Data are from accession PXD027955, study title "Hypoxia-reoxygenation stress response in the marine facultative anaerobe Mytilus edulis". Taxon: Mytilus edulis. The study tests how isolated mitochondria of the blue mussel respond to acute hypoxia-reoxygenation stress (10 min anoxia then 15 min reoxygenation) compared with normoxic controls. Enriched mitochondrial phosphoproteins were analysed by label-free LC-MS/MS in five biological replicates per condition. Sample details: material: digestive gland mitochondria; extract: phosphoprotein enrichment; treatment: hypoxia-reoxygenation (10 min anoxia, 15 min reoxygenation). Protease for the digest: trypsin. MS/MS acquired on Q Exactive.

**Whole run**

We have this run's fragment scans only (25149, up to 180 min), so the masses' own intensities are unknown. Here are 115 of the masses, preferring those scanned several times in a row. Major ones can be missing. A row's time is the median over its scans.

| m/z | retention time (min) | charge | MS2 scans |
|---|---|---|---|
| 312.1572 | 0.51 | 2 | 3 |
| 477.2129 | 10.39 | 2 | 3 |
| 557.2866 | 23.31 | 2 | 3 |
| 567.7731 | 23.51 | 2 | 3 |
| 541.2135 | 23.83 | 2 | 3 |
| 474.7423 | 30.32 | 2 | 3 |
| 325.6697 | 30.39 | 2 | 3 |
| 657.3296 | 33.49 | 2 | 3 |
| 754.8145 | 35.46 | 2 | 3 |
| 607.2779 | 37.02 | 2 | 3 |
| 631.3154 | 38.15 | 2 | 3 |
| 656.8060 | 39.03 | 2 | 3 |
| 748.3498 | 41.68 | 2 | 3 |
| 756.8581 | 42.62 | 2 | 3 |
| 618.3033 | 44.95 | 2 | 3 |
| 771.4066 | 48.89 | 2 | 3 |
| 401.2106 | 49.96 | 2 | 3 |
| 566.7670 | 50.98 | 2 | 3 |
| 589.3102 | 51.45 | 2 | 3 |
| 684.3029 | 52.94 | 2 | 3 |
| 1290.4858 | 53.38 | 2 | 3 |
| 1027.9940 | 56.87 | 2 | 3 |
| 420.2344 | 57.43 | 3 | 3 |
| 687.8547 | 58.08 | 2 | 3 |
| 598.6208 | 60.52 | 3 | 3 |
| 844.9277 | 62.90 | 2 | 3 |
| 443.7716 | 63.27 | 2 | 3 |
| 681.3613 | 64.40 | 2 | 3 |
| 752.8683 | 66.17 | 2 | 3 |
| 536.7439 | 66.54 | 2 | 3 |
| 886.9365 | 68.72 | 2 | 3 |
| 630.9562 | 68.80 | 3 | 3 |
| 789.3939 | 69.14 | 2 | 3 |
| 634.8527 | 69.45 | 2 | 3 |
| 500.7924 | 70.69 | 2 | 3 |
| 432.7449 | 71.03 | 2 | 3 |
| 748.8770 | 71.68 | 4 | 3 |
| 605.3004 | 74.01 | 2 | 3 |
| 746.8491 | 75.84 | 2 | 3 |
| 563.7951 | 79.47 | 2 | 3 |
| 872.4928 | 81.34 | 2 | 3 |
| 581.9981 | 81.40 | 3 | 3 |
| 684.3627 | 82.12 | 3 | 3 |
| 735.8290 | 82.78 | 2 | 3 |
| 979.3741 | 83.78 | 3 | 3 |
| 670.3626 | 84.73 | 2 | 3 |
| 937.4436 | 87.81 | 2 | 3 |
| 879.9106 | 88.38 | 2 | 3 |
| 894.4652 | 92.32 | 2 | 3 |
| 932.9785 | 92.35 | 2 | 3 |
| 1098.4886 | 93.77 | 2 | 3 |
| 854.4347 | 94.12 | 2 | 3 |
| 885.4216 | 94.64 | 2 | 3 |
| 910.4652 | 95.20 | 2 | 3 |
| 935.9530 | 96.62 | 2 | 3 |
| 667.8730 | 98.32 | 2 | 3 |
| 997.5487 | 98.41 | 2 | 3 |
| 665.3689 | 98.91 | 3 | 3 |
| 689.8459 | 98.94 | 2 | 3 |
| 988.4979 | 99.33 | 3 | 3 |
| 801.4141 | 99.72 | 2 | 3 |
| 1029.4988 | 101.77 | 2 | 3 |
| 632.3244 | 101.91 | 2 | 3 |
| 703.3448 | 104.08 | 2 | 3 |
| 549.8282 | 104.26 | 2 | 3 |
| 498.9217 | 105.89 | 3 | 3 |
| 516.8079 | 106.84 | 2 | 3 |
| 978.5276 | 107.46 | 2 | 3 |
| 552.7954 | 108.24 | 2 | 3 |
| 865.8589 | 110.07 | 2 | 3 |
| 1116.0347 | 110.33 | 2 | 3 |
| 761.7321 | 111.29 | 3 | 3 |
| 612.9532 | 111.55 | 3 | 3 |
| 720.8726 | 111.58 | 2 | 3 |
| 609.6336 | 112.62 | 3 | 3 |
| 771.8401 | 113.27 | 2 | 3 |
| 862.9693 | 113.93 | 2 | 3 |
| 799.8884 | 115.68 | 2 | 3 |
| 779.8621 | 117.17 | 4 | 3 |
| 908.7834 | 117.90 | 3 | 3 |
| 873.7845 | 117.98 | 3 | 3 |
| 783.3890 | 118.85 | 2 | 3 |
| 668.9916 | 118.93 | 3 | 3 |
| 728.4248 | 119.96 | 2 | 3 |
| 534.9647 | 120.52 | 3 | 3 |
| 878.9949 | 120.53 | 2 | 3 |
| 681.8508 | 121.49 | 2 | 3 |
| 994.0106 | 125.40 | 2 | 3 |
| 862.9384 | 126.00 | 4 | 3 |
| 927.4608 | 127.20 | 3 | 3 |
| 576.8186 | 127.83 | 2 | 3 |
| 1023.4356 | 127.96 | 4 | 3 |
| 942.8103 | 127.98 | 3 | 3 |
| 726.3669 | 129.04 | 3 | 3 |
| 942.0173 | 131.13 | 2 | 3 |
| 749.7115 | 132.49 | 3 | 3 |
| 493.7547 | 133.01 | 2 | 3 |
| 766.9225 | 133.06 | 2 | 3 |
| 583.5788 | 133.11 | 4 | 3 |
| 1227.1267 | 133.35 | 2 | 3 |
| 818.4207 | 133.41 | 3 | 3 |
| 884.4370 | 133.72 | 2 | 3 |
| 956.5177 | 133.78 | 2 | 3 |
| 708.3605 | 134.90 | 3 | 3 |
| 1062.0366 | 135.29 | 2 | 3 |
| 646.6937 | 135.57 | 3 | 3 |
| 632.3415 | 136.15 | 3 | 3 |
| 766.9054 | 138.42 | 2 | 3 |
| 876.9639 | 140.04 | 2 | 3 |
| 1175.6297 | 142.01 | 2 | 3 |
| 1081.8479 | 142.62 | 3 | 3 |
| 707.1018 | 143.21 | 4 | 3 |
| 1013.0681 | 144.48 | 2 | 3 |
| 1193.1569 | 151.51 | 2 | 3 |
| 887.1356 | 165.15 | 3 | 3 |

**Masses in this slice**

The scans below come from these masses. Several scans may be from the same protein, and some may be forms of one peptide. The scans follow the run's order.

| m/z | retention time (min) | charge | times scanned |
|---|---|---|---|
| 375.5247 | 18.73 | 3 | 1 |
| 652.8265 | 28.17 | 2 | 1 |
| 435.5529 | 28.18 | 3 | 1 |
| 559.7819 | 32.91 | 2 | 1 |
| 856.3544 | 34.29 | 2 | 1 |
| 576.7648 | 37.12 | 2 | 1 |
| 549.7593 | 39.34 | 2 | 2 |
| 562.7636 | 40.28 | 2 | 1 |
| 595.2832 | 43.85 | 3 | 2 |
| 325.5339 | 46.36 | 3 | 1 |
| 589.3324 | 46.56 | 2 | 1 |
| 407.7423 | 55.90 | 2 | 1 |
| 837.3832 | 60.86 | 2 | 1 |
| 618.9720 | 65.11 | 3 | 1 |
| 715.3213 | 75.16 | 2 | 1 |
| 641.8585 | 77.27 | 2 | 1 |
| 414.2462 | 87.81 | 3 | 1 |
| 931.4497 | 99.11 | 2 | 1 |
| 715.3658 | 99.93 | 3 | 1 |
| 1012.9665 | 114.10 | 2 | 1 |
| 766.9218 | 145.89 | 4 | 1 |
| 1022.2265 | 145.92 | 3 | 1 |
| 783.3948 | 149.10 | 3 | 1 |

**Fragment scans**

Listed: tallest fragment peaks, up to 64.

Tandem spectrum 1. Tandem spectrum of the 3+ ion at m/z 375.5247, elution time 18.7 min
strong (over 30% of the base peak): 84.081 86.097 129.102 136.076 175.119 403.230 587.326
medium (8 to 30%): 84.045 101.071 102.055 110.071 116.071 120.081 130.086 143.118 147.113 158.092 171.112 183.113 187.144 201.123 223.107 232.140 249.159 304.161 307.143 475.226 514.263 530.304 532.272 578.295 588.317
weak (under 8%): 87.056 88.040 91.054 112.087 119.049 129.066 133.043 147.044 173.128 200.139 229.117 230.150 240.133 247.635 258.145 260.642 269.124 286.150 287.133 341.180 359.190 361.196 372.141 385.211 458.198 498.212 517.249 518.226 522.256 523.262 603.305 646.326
Shortlist:
  TKEYAEVER (prob. 99%)
Source protein: ABC-type glutathione-S-conjugate transporter (MEDL_3617, A0A8S3PYI9)
Peak assignments: 84.05 = immonium E-H2O, 84.08 = immonium K-NH3, 102.06 = immonium E, 112.09 = immonium R-NH3, 136.08 = immonium Y, 158.09 = y1-NH3, 175.12 = y1, 230.15 = b2, 286.15 = y2-H2O, 287.13 = y2-NH3, 304.16 = y2, 341.18 = b3-H2O, 359.19 = b3, 403.23 = y3, 514.26 = y4-H2O, 522.26 = b4, 532.27 = y4, 603.31 = y5

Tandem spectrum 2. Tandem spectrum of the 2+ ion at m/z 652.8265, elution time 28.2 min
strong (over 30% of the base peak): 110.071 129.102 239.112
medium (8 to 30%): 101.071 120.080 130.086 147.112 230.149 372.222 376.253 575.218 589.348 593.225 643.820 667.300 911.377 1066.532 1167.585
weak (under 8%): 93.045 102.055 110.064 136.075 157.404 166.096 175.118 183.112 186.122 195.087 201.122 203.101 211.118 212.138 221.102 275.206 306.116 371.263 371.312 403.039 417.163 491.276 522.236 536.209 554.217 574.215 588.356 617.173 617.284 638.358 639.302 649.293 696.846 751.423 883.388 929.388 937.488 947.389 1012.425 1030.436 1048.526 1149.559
Shortlist:
  HTEGEIFDTKK (prob. 99%)
Source protein: Large ribosomal subunit protein eL6 (MEDL_52327, A0A8S3U1X6)
Peak assignments: 102.06 = immonium E, 110.07 = immonium H, 120.08 = immonium F, 129.10 = y1-H2O, 130.09 = y1-NH3, 147.11 = y1, 211.12 = a2, 212.14 = internal TK-H2O, 221.10 = b2-H2O, 230.15 = internal TK, 239.11 = b2, 275.21 = y2, 376.25 = y3, 491.28 = y4, 536.21 = b5-H2O, 554.22 = b5, 638.36 = y5, 639.30 = a6, 643.82 = precursor-H2O 2+, 649.29 = b6-H2O, 667.30 = b6, 751.42 = y6, 911.38 = b8-H2O, 929.39 = b8, 937.49 = y8, 1012.43 = b9-H2O, 1030.44 = b9, 1048.53 = y9-H2O, 1066.53 = y9, 1149.56 = y10-H2O, 1167.59 = y10

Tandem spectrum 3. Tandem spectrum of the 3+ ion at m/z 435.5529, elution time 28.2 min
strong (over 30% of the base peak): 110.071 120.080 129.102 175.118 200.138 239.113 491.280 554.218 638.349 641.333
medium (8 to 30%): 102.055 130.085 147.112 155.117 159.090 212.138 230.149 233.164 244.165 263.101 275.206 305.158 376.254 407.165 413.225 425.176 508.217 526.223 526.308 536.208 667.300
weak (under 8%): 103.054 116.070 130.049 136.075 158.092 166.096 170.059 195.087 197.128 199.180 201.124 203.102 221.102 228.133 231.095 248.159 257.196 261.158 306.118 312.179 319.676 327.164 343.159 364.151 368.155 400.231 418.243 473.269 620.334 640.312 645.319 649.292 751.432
The same neutral mass as scan 2, at another charge and at about the same time. Recurring here: that scan's b5, b6, y1, y2, y3, y4, y5 and y6.
Shortlist:
  HTEGEIFDTKK (prob. 99%)
Source protein: Large ribosomal subunit protein eL6 (MEDL_52327, A0A8S3U1X6)
Peak assignments: 102.06 = immonium E, 110.07 = immonium H, 120.08 = immonium F, 129.10 = y1-H2O, 130.09 = y1-NH3, 147.11 = y1, 203.10 = internal TE-CO, 212.14 = internal TK-H2O, 221.10 = b2-H2O, 230.15 = internal TK, 231.10 = internal TE, 233.16 = internal IF-CO, 239.11 = b2, 257.20 = y2-H2O, 261.16 = internal IF, 263.10 = internal FD, 275.21 = y2, 319.68 = y5 2+, 364.15 = internal FDT, 368.16 = b3, 376.25 = y3, 407.17 = b4-H2O, 425.18 = b4, 473.27 = y4-H2O, 491.28 = y4, 526.22 = a5, 536.21 = b5-H2O, 554.22 = b5, 620.33 = y5-H2O, 638.35 = y5, 649.29 = b6-H2O, 667.30 = b6, 751.43 = y6

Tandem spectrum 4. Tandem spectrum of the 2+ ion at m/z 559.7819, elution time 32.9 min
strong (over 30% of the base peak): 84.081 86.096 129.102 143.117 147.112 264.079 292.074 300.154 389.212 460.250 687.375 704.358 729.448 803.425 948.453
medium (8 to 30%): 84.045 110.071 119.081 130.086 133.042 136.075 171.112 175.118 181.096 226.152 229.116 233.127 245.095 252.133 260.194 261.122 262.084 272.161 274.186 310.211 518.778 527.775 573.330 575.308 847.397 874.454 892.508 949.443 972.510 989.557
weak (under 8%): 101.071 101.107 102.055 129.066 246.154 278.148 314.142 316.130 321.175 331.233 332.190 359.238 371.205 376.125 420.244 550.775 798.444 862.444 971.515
Shortlist:
  GITC(+57.02)NIAGGQK (prob. 99%)
Source protein: ABC-type glutathione-S-conjugate transporter (MEDL_3617, A0A8S3PYI9)
Peak assignments: 84.05 = immonium Q-NH3, 84.08 = immonium K-NH3, 86.10 = immonium L/I, 101.07 = immonium Q, 101.11 = immonium K, 129.10 = y1-H2O, 130.09 = y1-NH3, 133.04 = immonium C(cam), 143.12 = a2, 147.11 = y1, 171.11 = b2, 272.16 = b3, 314.14 = internal AGGQ, 332.19 = y3, 376.13 = internal TC(+57.02)N, 389.21 = y4, 460.25 = y5, 550.78 = precursor-H2O 2+, 573.33 = y6, 687.38 = y7, 847.40 = y8, 948.45 = y9

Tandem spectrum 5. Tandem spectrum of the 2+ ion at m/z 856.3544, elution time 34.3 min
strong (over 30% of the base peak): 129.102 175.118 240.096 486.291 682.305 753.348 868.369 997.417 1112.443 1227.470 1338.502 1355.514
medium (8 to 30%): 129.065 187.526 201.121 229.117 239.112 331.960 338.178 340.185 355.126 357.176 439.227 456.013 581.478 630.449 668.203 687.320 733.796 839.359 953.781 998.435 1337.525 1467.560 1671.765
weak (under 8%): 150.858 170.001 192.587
Shortlist: unassigned

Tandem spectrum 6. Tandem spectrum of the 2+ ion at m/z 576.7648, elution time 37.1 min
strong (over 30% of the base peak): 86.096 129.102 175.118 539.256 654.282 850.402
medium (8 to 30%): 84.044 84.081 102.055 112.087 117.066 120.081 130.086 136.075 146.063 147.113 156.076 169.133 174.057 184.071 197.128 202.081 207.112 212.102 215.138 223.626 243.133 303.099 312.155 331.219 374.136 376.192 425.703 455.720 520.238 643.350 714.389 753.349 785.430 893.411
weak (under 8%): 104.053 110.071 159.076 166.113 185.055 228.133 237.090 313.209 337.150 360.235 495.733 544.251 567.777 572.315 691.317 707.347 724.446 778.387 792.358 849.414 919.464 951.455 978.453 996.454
Shortlist:
  SNTWM(+15.99)EGRR (prob. 30%)
  something unlisted (prob. 70%)
Source protein: Mutator-like transposase domain-containing protein (MEDL_18225, A0A8S3R6L4), if the peptide is right
Peak assignments: 84.04 = immonium E-H2O, 102.06 = immonium E, 104.05 = immonium M, 112.09 = immonium R-NH3, 175.12 = y1, 184.07 = b2-H2O, 185.06 = b2-NH3, 202.08 = b2, 313.21 = y2-H2O, 331.22 = y2, 425.70 = y6 2+, 850.40 = y6, 951.46 = y7

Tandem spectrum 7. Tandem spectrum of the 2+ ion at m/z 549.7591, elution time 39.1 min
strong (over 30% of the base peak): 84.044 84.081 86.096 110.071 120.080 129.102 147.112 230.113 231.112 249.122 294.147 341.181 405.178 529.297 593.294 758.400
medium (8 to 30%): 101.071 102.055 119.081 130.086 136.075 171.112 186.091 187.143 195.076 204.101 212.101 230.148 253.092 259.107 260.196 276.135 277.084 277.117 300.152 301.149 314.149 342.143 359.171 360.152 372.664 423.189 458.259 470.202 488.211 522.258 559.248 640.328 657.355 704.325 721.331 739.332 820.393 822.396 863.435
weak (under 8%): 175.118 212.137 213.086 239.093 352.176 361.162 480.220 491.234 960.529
Shortlist:
  EFTQAVEM(+15.99)K (prob. 99%)
Source protein: Prohibitin (MEDL_50108, A0A8S3U687)
Peak assignments: 84.04 = immonium E-H2O, 84.08 = immonium K-NH3, 101.07 = immonium Q, 102.06 = a1, 120.08 = immonium F, 129.10 = y1-H2O, 130.09 = y1-NH3, 147.11 = y1, 230.15 = y2-CH4SO, 249.12 = a2, 259.11 = b2-H2O, 276.14 = y2-H2O, 277.12 = b2, 294.15 = y2, 300.15 = internal AVE, 301.15 = internal TQA, 352.18 = y6-H2O 2+, 360.15 = b3-H2O, 405.18 = y3-H2O, 423.19 = y3, 458.26 = y4-CH4SO, 488.21 = b4-H2O, 522.26 = y4, 529.30 = y5-CH4SO, 559.25 = b5-H2O, 593.29 = y5, 657.36 = y6-CH4SO, 704.33 = y6-NH3, 758.40 = y7-CH4SO, 822.40 = y7

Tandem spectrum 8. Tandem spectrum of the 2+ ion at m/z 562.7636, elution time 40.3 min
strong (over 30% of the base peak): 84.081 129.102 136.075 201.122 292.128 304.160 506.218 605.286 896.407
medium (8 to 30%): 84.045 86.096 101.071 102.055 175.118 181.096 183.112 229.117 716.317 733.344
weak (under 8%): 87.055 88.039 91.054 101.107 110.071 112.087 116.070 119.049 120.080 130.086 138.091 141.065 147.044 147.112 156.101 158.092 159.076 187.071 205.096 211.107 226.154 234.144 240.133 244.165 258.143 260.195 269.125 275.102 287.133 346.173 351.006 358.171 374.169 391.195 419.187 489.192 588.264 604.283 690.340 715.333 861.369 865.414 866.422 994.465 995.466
Shortlist:
  EVYQVSDER (prob. 99%)
Source protein: Large ribosomal subunit protein eL6 (MEDL_52327, A0A8S3U1X6)
Peak assignments: 84.05 = immonium E-H2O, 88.04 = immonium D, 101.07 = immonium Q, 102.06 = a1, 112.09 = immonium R-NH3, 136.08 = immonium Y, 158.09 = y1-NH3, 175.12 = y1, 201.12 = a2, 211.11 = b2-H2O, 229.12 = b2, 287.13 = y2-NH3, 292.13 = internal YQ, 304.16 = y2, 358.17 = y6-H2O 2+, 374.17 = b3-H2O, 391.20 = internal VYQ, 419.19 = y3, 489.19 = y4-NH3, 506.22 = y4, 588.26 = y5-NH3, 605.29 = y5, 715.33 = y6-H2O, 716.32 = y6-NH3, 733.34 = y6, 896.41 = y7, 995.47 = y8

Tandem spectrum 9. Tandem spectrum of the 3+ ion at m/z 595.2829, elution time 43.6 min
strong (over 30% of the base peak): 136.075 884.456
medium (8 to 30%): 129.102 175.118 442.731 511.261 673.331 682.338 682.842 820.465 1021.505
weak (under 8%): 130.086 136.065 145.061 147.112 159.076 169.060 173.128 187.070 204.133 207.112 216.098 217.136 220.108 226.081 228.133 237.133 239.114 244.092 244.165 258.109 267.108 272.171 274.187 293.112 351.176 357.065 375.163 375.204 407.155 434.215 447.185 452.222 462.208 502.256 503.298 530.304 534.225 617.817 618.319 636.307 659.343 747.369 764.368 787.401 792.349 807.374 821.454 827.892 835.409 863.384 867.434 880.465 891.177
Shortlist:
  EGAYENVHPQENQIR (prob. 99%)
Source protein: poly(A)-specific ribonuclease (MEDL_31196, A0A8S3S9R9)
Peak assignments: 136.08 = immonium Y, 159.08 = a2, 169.06 = b2-H2O, 175.12 = y1, 187.07 = b2, 216.10 = internal EN-CO, 226.08 = internal EN-H2O, 237.13 = internal VH, 244.09 = internal EN, 258.11 = b3, 293.11 = internal YE, 351.18 = internal NVH, 407.16 = internal YEN, 434.22 = y7-NH3 2+, 442.73 = y7 2+, 502.26 = y8-H2O 2+, 511.26 = y8 2+, 530.30 = y4, 617.82 = y10 2+, 618.32 = y10 2+ 13C, 659.34 = y5, 673.33 = y11-H2O 2+, 682.34 = y11 2+, 682.84 = y11 2+ 13C, 787.40 = y6, 827.89 = y14 2+, 867.43 = y7-NH3, 884.46 = y7, 1021.51 = y8

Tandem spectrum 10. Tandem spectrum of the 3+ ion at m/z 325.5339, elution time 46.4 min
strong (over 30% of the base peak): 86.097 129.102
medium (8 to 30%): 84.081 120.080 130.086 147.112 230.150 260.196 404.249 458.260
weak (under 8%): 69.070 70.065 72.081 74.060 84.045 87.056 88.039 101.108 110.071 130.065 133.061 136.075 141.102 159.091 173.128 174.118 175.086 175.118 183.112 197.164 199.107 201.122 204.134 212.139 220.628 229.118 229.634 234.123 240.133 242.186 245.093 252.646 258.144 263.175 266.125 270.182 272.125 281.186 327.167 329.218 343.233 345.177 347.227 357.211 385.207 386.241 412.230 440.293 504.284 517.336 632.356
Shortlist:
  TKIDIGSIK (prob. 99%)
Source protein: Large ribosomal subunit protein eL6 (MEDL_52327, A0A8S3U1X6)
Peak assignments: 74.06 = y1 2+, 84.08 = immonium K-NH3, 86.10 = immonium L/I, 88.04 = immonium D, 101.11 = immonium K, 129.10 = y1-H2O, 130.09 = y1-NH3, 147.11 = y1, 173.13 = internal SI-CO, 174.12 = y3 2+, 183.11 = internal SI-H2O, 201.12 = internal SI, 212.14 = b2-H2O, 220.63 = b4-H2O 2+, 229.12 = internal ID, 229.63 = b4 2+, 230.15 = b2, 240.13 = internal IGS-H2O, 242.19 = y2-H2O, 258.14 = internal IGS, 260.20 = y2, 329.22 = y3-H2O, 343.23 = b3, 347.23 = y3, 357.21 = internal KID, 386.24 = y4-H2O, 404.25 = y4, 458.26 = b4, 517.34 = y5, 632.36 = y6

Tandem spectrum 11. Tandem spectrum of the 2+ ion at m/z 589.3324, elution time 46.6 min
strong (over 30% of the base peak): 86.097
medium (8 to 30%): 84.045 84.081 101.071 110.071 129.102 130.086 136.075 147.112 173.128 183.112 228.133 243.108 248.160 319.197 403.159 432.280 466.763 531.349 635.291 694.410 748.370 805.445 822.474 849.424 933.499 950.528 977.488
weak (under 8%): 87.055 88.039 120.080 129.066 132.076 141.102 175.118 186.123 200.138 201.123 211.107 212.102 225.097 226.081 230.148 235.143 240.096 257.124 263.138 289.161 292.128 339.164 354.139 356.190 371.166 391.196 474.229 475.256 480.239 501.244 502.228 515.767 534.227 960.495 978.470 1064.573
Shortlist:
  INQQYVIATK (prob. 99%)
Source protein: Large ribosomal subunit protein eL6 (MEDL_52327, A0A8S3U1X6)
Peak assignments: 84.05 = immonium Q-NH3, 84.08 = immonium K-NH3, 86.10 = immonium L/I, 87.06 = immonium N, 101.07 = immonium Q, 129.10 = y1-H2O, 130.09 = y1-NH3, 136.08 = immonium Y, 147.11 = y1, 200.14 = a2, 211.11 = b2-NH3, 228.13 = b2, 230.15 = y2-H2O, 235.14 = internal YV-CO, 243.11 = internal NQ, 248.16 = y2, 257.12 = internal QQ, 263.14 = internal YV, 292.13 = internal QY, 319.20 = y3, 339.16 = b3-NH3, 356.19 = b3, 371.17 = internal NQQ, 391.20 = internal QYV, 432.28 = y4, 466.76 = y8-H2O 2+, 531.35 = y5, 534.23 = internal NQQY, 694.41 = y6, 805.45 = y7-NH3, 822.47 = y7, 933.50 = y8-NH3, 950.53 = y8, 1064.57 = y9

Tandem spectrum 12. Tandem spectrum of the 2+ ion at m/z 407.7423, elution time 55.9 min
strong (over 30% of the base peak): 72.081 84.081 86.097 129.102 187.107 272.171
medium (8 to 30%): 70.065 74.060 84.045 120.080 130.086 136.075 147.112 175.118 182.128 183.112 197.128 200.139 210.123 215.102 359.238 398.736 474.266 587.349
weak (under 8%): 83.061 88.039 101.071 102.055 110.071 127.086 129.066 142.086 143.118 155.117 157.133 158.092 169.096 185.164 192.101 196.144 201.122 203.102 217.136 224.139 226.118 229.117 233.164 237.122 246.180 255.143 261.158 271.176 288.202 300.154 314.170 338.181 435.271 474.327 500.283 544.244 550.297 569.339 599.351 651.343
Shortlist:
  QVLDAIR (prob. 99%)
Source protein: a variant or close relative of Large ribosomal subunit protein eL6 (MEDL_52327, A0A8S3U1X6)
Peak assignments: 72.08 = immonium V, 84.05 = immonium Q-NH3, 86.10 = immonium L/I, 88.04 = immonium D, 101.07 = a1, 158.09 = y1-NH3, 175.12 = y1, 200.14 = a2, 210.12 = b2-H2O, 271.18 = y2-NH3, 288.20 = y2, 300.15 = internal LDA, 359.24 = y3, 398.74 = precursor-H2O 2+, 474.27 = y4, 569.34 = y5-H2O, 587.35 = y5

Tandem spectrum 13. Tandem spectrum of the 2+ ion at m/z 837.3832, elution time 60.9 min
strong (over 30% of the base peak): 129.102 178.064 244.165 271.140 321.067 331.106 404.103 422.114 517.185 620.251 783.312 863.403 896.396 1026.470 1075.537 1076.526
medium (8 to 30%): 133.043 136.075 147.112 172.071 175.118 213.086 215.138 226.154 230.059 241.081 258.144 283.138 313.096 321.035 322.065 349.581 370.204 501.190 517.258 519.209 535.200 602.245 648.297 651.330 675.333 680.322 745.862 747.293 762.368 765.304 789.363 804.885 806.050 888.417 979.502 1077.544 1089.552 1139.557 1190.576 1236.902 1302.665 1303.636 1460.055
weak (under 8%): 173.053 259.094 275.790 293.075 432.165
Shortlist:
  C(+57.02)C(+57.02)TLIYTSGTTGDPK (prob. 99%)
Source protein: long-chain-fatty-acid--CoA ligase (MEDL_51885, A0A8S3UBC2)
Peak assignments: 129.10 = y1-H2O, 133.04 = a1, 136.08 = immonium Y, 147.11 = y1, 173.05 = internal GD, 213.09 = internal DP, 215.14 = internal TL, 226.15 = y2-H2O, 244.17 = y2, 293.08 = a2, 321.07 = b2, 404.10 = b3-H2O, 422.11 = b3, 517.19 = b4-H2O, 517.26 = y5, 535.20 = b4, 675.33 = y7, 762.37 = y8, 863.40 = y9, 1026.47 = y10, 1139.56 = y11

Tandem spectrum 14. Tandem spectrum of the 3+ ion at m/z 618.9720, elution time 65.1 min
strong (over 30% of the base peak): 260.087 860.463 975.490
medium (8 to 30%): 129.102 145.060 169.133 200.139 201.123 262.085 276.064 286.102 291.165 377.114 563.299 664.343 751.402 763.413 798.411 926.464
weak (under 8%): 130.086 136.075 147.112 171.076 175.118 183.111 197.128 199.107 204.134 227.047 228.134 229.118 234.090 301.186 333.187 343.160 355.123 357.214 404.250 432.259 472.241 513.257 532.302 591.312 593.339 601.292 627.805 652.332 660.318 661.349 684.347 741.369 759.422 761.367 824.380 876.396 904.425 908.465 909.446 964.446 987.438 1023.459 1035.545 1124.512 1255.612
Shortlist:
  SGDLNLDNVQHEQISGK as its M+1 isotope (prob. 99%)
Source protein: ABC-type glutathione-S-conjugate transporter (MEDL_3617, A0A8S3PYI9)
Peak assignments: 129.10 = y1-H2O, 130.09 = y1-NH3, 145.06 = b2, 147.11 = y1, 204.13 = y2, 260.09 = b3, 291.17 = y3, 343.16 = internal DLN, 404.25 = y4, 532.30 = y5, 627.81 = y11 2+, 661.35 = y6, 684.35 = y12 2+, 741.37 = y13 2+, 798.41 = y7, 909.45 = y8-NH3, 926.46 = y8

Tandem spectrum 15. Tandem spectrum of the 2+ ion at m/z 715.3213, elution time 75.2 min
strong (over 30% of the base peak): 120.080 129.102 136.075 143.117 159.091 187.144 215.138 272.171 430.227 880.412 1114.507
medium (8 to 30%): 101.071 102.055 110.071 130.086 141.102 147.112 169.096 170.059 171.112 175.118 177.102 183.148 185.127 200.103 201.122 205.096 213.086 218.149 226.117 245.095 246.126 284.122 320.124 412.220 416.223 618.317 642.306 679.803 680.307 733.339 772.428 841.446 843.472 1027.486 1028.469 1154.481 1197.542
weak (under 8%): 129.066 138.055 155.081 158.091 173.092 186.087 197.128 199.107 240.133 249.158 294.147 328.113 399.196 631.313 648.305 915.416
Shortlist:
  APM(+15.99)SFFDTTPSGR (prob. 99%)
Source protein: ABC-type glutathione-S-conjugate transporter (MEDL_3617, A0A8S3PYI9)
Peak assignments: 120.08 = immonium F, 141.10 = a2, 158.09 = y1-NH3, 169.10 = b2, 175.12 = y1, 399.20 = y4-NH3, 416.22 = y4, 618.32 = y6, 679.80 = y12 2+, 680.31 = y12 2+ 13C, 733.34 = y7, 880.41 = y8, 1027.49 = y9, 1114.51 = y10, 1197.54 = y11-CH4SO

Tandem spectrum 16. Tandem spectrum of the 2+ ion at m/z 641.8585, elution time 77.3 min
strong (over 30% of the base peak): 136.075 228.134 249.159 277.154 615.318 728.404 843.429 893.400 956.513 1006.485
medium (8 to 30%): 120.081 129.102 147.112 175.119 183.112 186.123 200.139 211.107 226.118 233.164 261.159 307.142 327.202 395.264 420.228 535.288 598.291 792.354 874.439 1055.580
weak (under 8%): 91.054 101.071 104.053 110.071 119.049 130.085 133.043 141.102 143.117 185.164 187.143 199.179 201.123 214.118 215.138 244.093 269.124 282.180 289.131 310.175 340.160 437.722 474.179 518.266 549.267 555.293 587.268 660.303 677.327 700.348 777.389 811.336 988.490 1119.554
Shortlist: not identified

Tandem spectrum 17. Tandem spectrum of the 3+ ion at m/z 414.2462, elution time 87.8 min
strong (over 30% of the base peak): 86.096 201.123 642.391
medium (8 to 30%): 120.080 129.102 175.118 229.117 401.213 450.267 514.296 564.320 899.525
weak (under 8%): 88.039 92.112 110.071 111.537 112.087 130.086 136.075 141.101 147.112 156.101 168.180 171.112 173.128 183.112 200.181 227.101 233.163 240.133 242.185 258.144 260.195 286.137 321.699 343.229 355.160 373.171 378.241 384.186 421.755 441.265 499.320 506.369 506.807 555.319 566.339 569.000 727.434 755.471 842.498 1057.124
Shortlist:
  IDIGSIKLPER (prob. 99%)
Source protein: Large ribosomal subunit protein eL6 (MEDL_52327, A0A8S3U1X6)
Peak assignments: 86.10 = immonium L/I, 88.04 = immonium D, 112.09 = immonium R-NH3, 171.11 = internal IG, 175.12 = y1, 201.12 = a2, 227.10 = internal PE, 229.12 = b2, 240.13 = internal IGS-H2O, 242.19 = internal IK, 258.14 = internal IGS, 286.14 = internal DIG, 321.70 = y5 2+, 373.17 = internal DIGS, 378.24 = y6 2+, 384.19 = y3-NH3, 401.21 = y3, 421.76 = y7 2+, 441.27 = y8-H2O 2+, 450.27 = y8 2+, 506.81 = y9 2+, 514.30 = y4, 555.32 = y10-H2O 2+, 564.32 = y10 2+, 642.39 = y5, 727.43 = b7, 755.47 = y6, 842.50 = y7, 899.53 = y8

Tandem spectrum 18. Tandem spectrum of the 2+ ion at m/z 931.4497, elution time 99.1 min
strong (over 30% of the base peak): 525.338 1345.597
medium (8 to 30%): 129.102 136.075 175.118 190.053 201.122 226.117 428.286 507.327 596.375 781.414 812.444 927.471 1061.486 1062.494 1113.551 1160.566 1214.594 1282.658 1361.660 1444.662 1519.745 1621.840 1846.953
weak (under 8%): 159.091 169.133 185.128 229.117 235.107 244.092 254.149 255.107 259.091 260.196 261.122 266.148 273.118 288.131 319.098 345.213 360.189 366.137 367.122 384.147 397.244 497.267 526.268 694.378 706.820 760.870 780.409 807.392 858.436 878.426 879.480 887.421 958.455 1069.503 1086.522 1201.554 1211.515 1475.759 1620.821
Shortlist:
  VENGTFTWDSEAPPALK (prob. 99%)
Source protein: ABC-type glutathione-S-conjugate transporter (MEDL_3617, A0A8S3PYI9)
Peak assignments: 129.10 = y1-H2O, 159.09 = immonium W, 201.12 = a2, 229.12 = b2, 255.11 = internal NGT-H2O, 260.20 = y2, 266.15 = internal APP, 273.12 = internal NGT, 428.29 = y4, 525.34 = y5, 596.38 = y6, 812.44 = y8, 927.47 = y9, 1113.55 = y10, 1214.59 = y11, 1361.66 = y12, 1519.75 = y14

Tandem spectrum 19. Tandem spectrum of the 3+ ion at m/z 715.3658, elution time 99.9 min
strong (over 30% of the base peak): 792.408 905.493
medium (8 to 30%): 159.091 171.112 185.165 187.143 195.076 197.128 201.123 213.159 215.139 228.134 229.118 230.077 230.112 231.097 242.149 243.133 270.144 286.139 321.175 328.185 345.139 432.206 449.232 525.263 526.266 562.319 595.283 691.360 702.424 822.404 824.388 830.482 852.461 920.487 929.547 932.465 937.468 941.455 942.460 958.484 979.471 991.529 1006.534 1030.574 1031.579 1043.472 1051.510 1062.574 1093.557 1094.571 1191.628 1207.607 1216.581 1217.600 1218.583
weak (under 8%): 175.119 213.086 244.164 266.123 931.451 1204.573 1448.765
Shortlist:
  TQDLTHQLNSTITELQSSK (prob. 99%)
Source protein: RABGAP1 (MEDL_33781, A0A8S3SJC5)
Peak assignments: 187.14 = internal LT-CO, 197.13 = internal LT-H2O, 201.12 = internal DL-CO, 213.09 = b2-NH3, 215.14 = internal LT, 228.13 = internal LN, 229.12 = internal DL, 230.11 = b2, 231.10 = internal TE, 242.15 = internal QL, 243.13 = internal EL, 266.12 = internal HQ, 321.18 = y3, 345.14 = b3, 432.21 = y4-NH3, 449.23 = y4, 526.27 = b9 2+, 562.32 = y5, 691.36 = y6, 792.41 = y7, 824.39 = b7, 905.49 = y8, 937.47 = b8, 1006.53 = y9, 1051.51 = b9, 1093.56 = y10, 1207.61 = y11, 1448.77 = y13

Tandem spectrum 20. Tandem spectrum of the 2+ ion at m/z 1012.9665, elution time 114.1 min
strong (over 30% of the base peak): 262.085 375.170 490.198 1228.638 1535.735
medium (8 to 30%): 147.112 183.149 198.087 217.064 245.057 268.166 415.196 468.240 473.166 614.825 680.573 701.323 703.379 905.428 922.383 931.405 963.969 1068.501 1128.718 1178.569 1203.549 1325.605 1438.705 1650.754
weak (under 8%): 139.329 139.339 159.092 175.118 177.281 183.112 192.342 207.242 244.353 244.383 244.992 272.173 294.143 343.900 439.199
Shortlist:
  M(+15.99)NLDPIEQYSDEQLWK (prob. 99%)
Source protein: ABC-type glutathione-S-conjugate transporter (MEDL_3617, A0A8S3PYI9)
Peak assignments: 147.11 = y1, 159.09 = immonium W, 198.09 = b2-CH4SO, 245.06 = b2-NH3, 262.09 = b2, 375.17 = b3, 473.17 = b4-NH3, 490.20 = b4, 703.38 = y5, 905.43 = y7, 1068.50 = y8, 1325.61 = y10, 1438.71 = y11, 1535.74 = y12, 1650.75 = y13

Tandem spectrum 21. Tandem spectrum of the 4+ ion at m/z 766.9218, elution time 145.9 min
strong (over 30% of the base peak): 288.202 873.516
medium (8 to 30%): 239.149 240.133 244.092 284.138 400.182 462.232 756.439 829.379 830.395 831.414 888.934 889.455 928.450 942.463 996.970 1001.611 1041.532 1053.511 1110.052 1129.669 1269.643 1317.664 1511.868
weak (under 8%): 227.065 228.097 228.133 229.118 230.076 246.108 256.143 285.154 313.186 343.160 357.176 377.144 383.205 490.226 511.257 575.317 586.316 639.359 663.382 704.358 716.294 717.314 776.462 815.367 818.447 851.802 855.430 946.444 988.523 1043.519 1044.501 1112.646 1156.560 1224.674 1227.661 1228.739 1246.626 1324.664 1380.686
Shortlist:
  GVQDIVSGEGTHFLIPWVQKPIIFDIR (prob. 99%)
Source protein: Prohibitin (MEDL_50108, A0A8S3U687)
Peak assignments: 228.13 = internal VQ, 229.12 = internal DI, 244.09 = internal QD, 256.14 = internal PW-CO, 284.14 = internal PW, 285.15 = b3, 288.20 = y2, 343.16 = internal VQD, 357.18 = internal QDI, 383.21 = internal PWV, 400.18 = b4, 639.36 = internal PWVQK, 663.38 = y5, 756.44 = y12 2+, 776.46 = y6, 818.45 = y21 3+, 873.52 = y7, 1001.61 = y8, 1112.65 = y9-NH3, 1129.67 = y9, 1228.74 = y10, 1511.87 = y12

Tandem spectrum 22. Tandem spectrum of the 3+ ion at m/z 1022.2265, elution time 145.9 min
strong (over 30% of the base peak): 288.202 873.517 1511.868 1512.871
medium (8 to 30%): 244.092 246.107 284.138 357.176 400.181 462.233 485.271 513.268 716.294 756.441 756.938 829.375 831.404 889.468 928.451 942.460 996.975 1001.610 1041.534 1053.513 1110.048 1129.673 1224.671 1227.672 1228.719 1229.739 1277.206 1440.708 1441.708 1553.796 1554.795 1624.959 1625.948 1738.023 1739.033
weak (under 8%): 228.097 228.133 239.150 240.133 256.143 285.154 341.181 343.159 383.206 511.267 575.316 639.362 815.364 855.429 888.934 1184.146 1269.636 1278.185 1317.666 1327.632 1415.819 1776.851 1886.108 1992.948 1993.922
Same neutral mass as scan 21, in a different charge state and at about the same time. Shared peaks include that scan's b4, y2, y7, y8, y9, y10, y12 and y12 2+.
Shortlist:
  GVQDIVSGEGTHFLIPWVQKPIIFDIR (prob. 90%)
Source protein: Prohibitin (MEDL_50108, A0A8S3U687)
Peak assignments: 228.13 = internal VQ, 244.09 = internal QD, 256.14 = internal PW-CO, 284.14 = internal PW, 285.15 = b3, 288.20 = y2, 343.16 = internal VQD, 357.18 = internal QDI, 383.21 = internal PWV, 400.18 = b4, 485.27 = a5, 511.27 = internal PWVQ, 513.27 = b5, 639.36 = internal PWVQK, 756.44 = y12 2+, 756.94 = y12 2+ 13C, 873.52 = y7, 942.46 = b10, 1001.61 = y8, 1129.67 = y9, 1228.72 = y10, 1327.63 = b13, 1440.71 = b14, 1441.71 = b14 13C, 1511.87 = y12, 1512.87 = y12 13C, 1553.80 = b15, 1554.80 = b15 13C, 1624.96 = y13, 1738.02 = y14, 1739.03 = y14 13C

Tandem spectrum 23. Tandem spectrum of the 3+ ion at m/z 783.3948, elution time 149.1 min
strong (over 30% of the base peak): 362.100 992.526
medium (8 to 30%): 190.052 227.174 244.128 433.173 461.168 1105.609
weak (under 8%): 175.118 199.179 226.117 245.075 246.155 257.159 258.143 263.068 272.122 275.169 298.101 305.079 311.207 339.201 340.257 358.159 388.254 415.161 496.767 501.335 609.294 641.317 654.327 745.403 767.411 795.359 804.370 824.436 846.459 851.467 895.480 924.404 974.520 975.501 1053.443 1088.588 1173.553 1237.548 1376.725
Shortlist:
  ILILDEATAAVDM(+15.99)ETDELIQK as its M+1 isotope (prob. 90%)
Source protein: ABC-type glutathione-S-conjugate transporter (MEDL_3617, A0A8S3PYI9)
Peak assignments: 199.18 = a2, 227.17 = b2, 257.16 = y2-H2O, 258.14 = y2-NH3, 275.17 = y2, 340.26 = b3, 388.25 = y3, 501.34 = y4, 745.40 = y6, 846.46 = y7, 975.50 = y8, 1173.55 = y10-CH4SO, 1237.55 = y10

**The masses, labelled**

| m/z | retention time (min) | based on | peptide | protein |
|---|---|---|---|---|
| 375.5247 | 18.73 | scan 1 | TKEYAEVER | ABC-type glutathione-S-conjugate transporter (A0A8S3PYI9) |
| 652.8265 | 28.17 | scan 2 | HTEGEIFDTKK | Large ribosomal subunit protein eL6 (A0A8S3U1X6) |
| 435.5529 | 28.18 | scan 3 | HTEGEIFDTKK | Large ribosomal subunit protein eL6 (A0A8S3U1X6) |
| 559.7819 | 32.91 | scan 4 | GITC(+57.02)NIAGGQK | ABC-type glutathione-S-conjugate transporter (A0A8S3PYI9) |
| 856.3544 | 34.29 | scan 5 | unknown | - |
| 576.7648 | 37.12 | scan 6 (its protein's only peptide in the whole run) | SNTWM(+15.99)EGRR (only a guess) | Mutator-like transposase domain-containing protein (A0A8S3R6L4), if the peptide is right (rests on one peptide) |
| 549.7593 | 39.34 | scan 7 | EFTQAVEM(+15.99)K | Prohibitin (A0A8S3U687) |
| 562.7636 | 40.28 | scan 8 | EVYQVSDER | Large ribosomal subunit protein eL6 (A0A8S3U1X6) |
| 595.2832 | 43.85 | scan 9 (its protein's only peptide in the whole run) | EGAYENVHPQENQIR | poly(A)-specific ribonuclease (A0A8S3S9R9) (rests on one peptide) |
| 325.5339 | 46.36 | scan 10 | TKIDIGSIK | Large ribosomal subunit protein eL6 (A0A8S3U1X6) |
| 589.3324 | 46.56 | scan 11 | INQQYVIATK | Large ribosomal subunit protein eL6 (A0A8S3U1X6) |
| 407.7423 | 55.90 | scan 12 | QVLDAIR | a variant or close relative of Large ribosomal subunit protein eL6 (A0A8S3U1X6) |
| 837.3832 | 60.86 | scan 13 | C(+57.02)C(+57.02)TLIYTSGTTGDPK | long-chain-fatty-acid--CoA ligase (A0A8S3UBC2) |
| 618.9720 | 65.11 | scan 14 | SGDLNLDNVQHEQISGK as its M+1 isotope | ABC-type glutathione-S-conjugate transporter (A0A8S3PYI9) |
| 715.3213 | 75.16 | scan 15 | APM(+15.99)SFFDTTPSGR | ABC-type glutathione-S-conjugate transporter (A0A8S3PYI9) |
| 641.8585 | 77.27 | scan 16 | unknown | - |
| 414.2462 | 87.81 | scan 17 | IDIGSIKLPER | Large ribosomal subunit protein eL6 (A0A8S3U1X6) |
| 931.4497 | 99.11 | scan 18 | VENGTFTWDSEAPPALK | ABC-type glutathione-S-conjugate transporter (A0A8S3PYI9) |
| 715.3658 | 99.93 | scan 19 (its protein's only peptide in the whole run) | TQDLTHQLNSTITELQSSK | RABGAP1 (A0A8S3SJC5) (rests on one peptide) |
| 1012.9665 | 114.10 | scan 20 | M(+15.99)NLDPIEQYSDEQLWK | ABC-type glutathione-S-conjugate transporter (A0A8S3PYI9) |
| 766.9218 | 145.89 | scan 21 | GVQDIVSGEGTHFLIPWVQKPIIFDIR | Prohibitin (A0A8S3U687) |
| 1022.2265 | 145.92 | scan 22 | GVQDIVSGEGTHFLIPWVQKPIIFDIR | Prohibitin (A0A8S3U687) |
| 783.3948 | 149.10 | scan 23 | ILILDEATAAVDM(+15.99)ETDELIQK as its M+1 isotope | ABC-type glutathione-S-conjugate transporter (A0A8S3PYI9) |

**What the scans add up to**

- Scans 1, 4, 14, 15, 18, 20 and 23: 7 peptides of ABC-type glutathione-S-conjugate transporter (MEDL_3617, A0A8S3PYI9). These scans cover residues 271-287, 291-307, 708-720, 912-920, 960-970, 1034-1049 and 1098-1118 of its 1181 residues.
- Scans 2, 3, 8, 10, 11, 12 and 17: 6 peptides of Large ribosomal subunit protein eL6 (MEDL_52327, A0A8S3U1X6) or of its close relatives.
- Scans 7, 21 and 22: 2 peptides of Prohibitin (MEDL_50108, A0A8S3U687). These scans cover residues 42-68 and 176-184 of its 255 residues.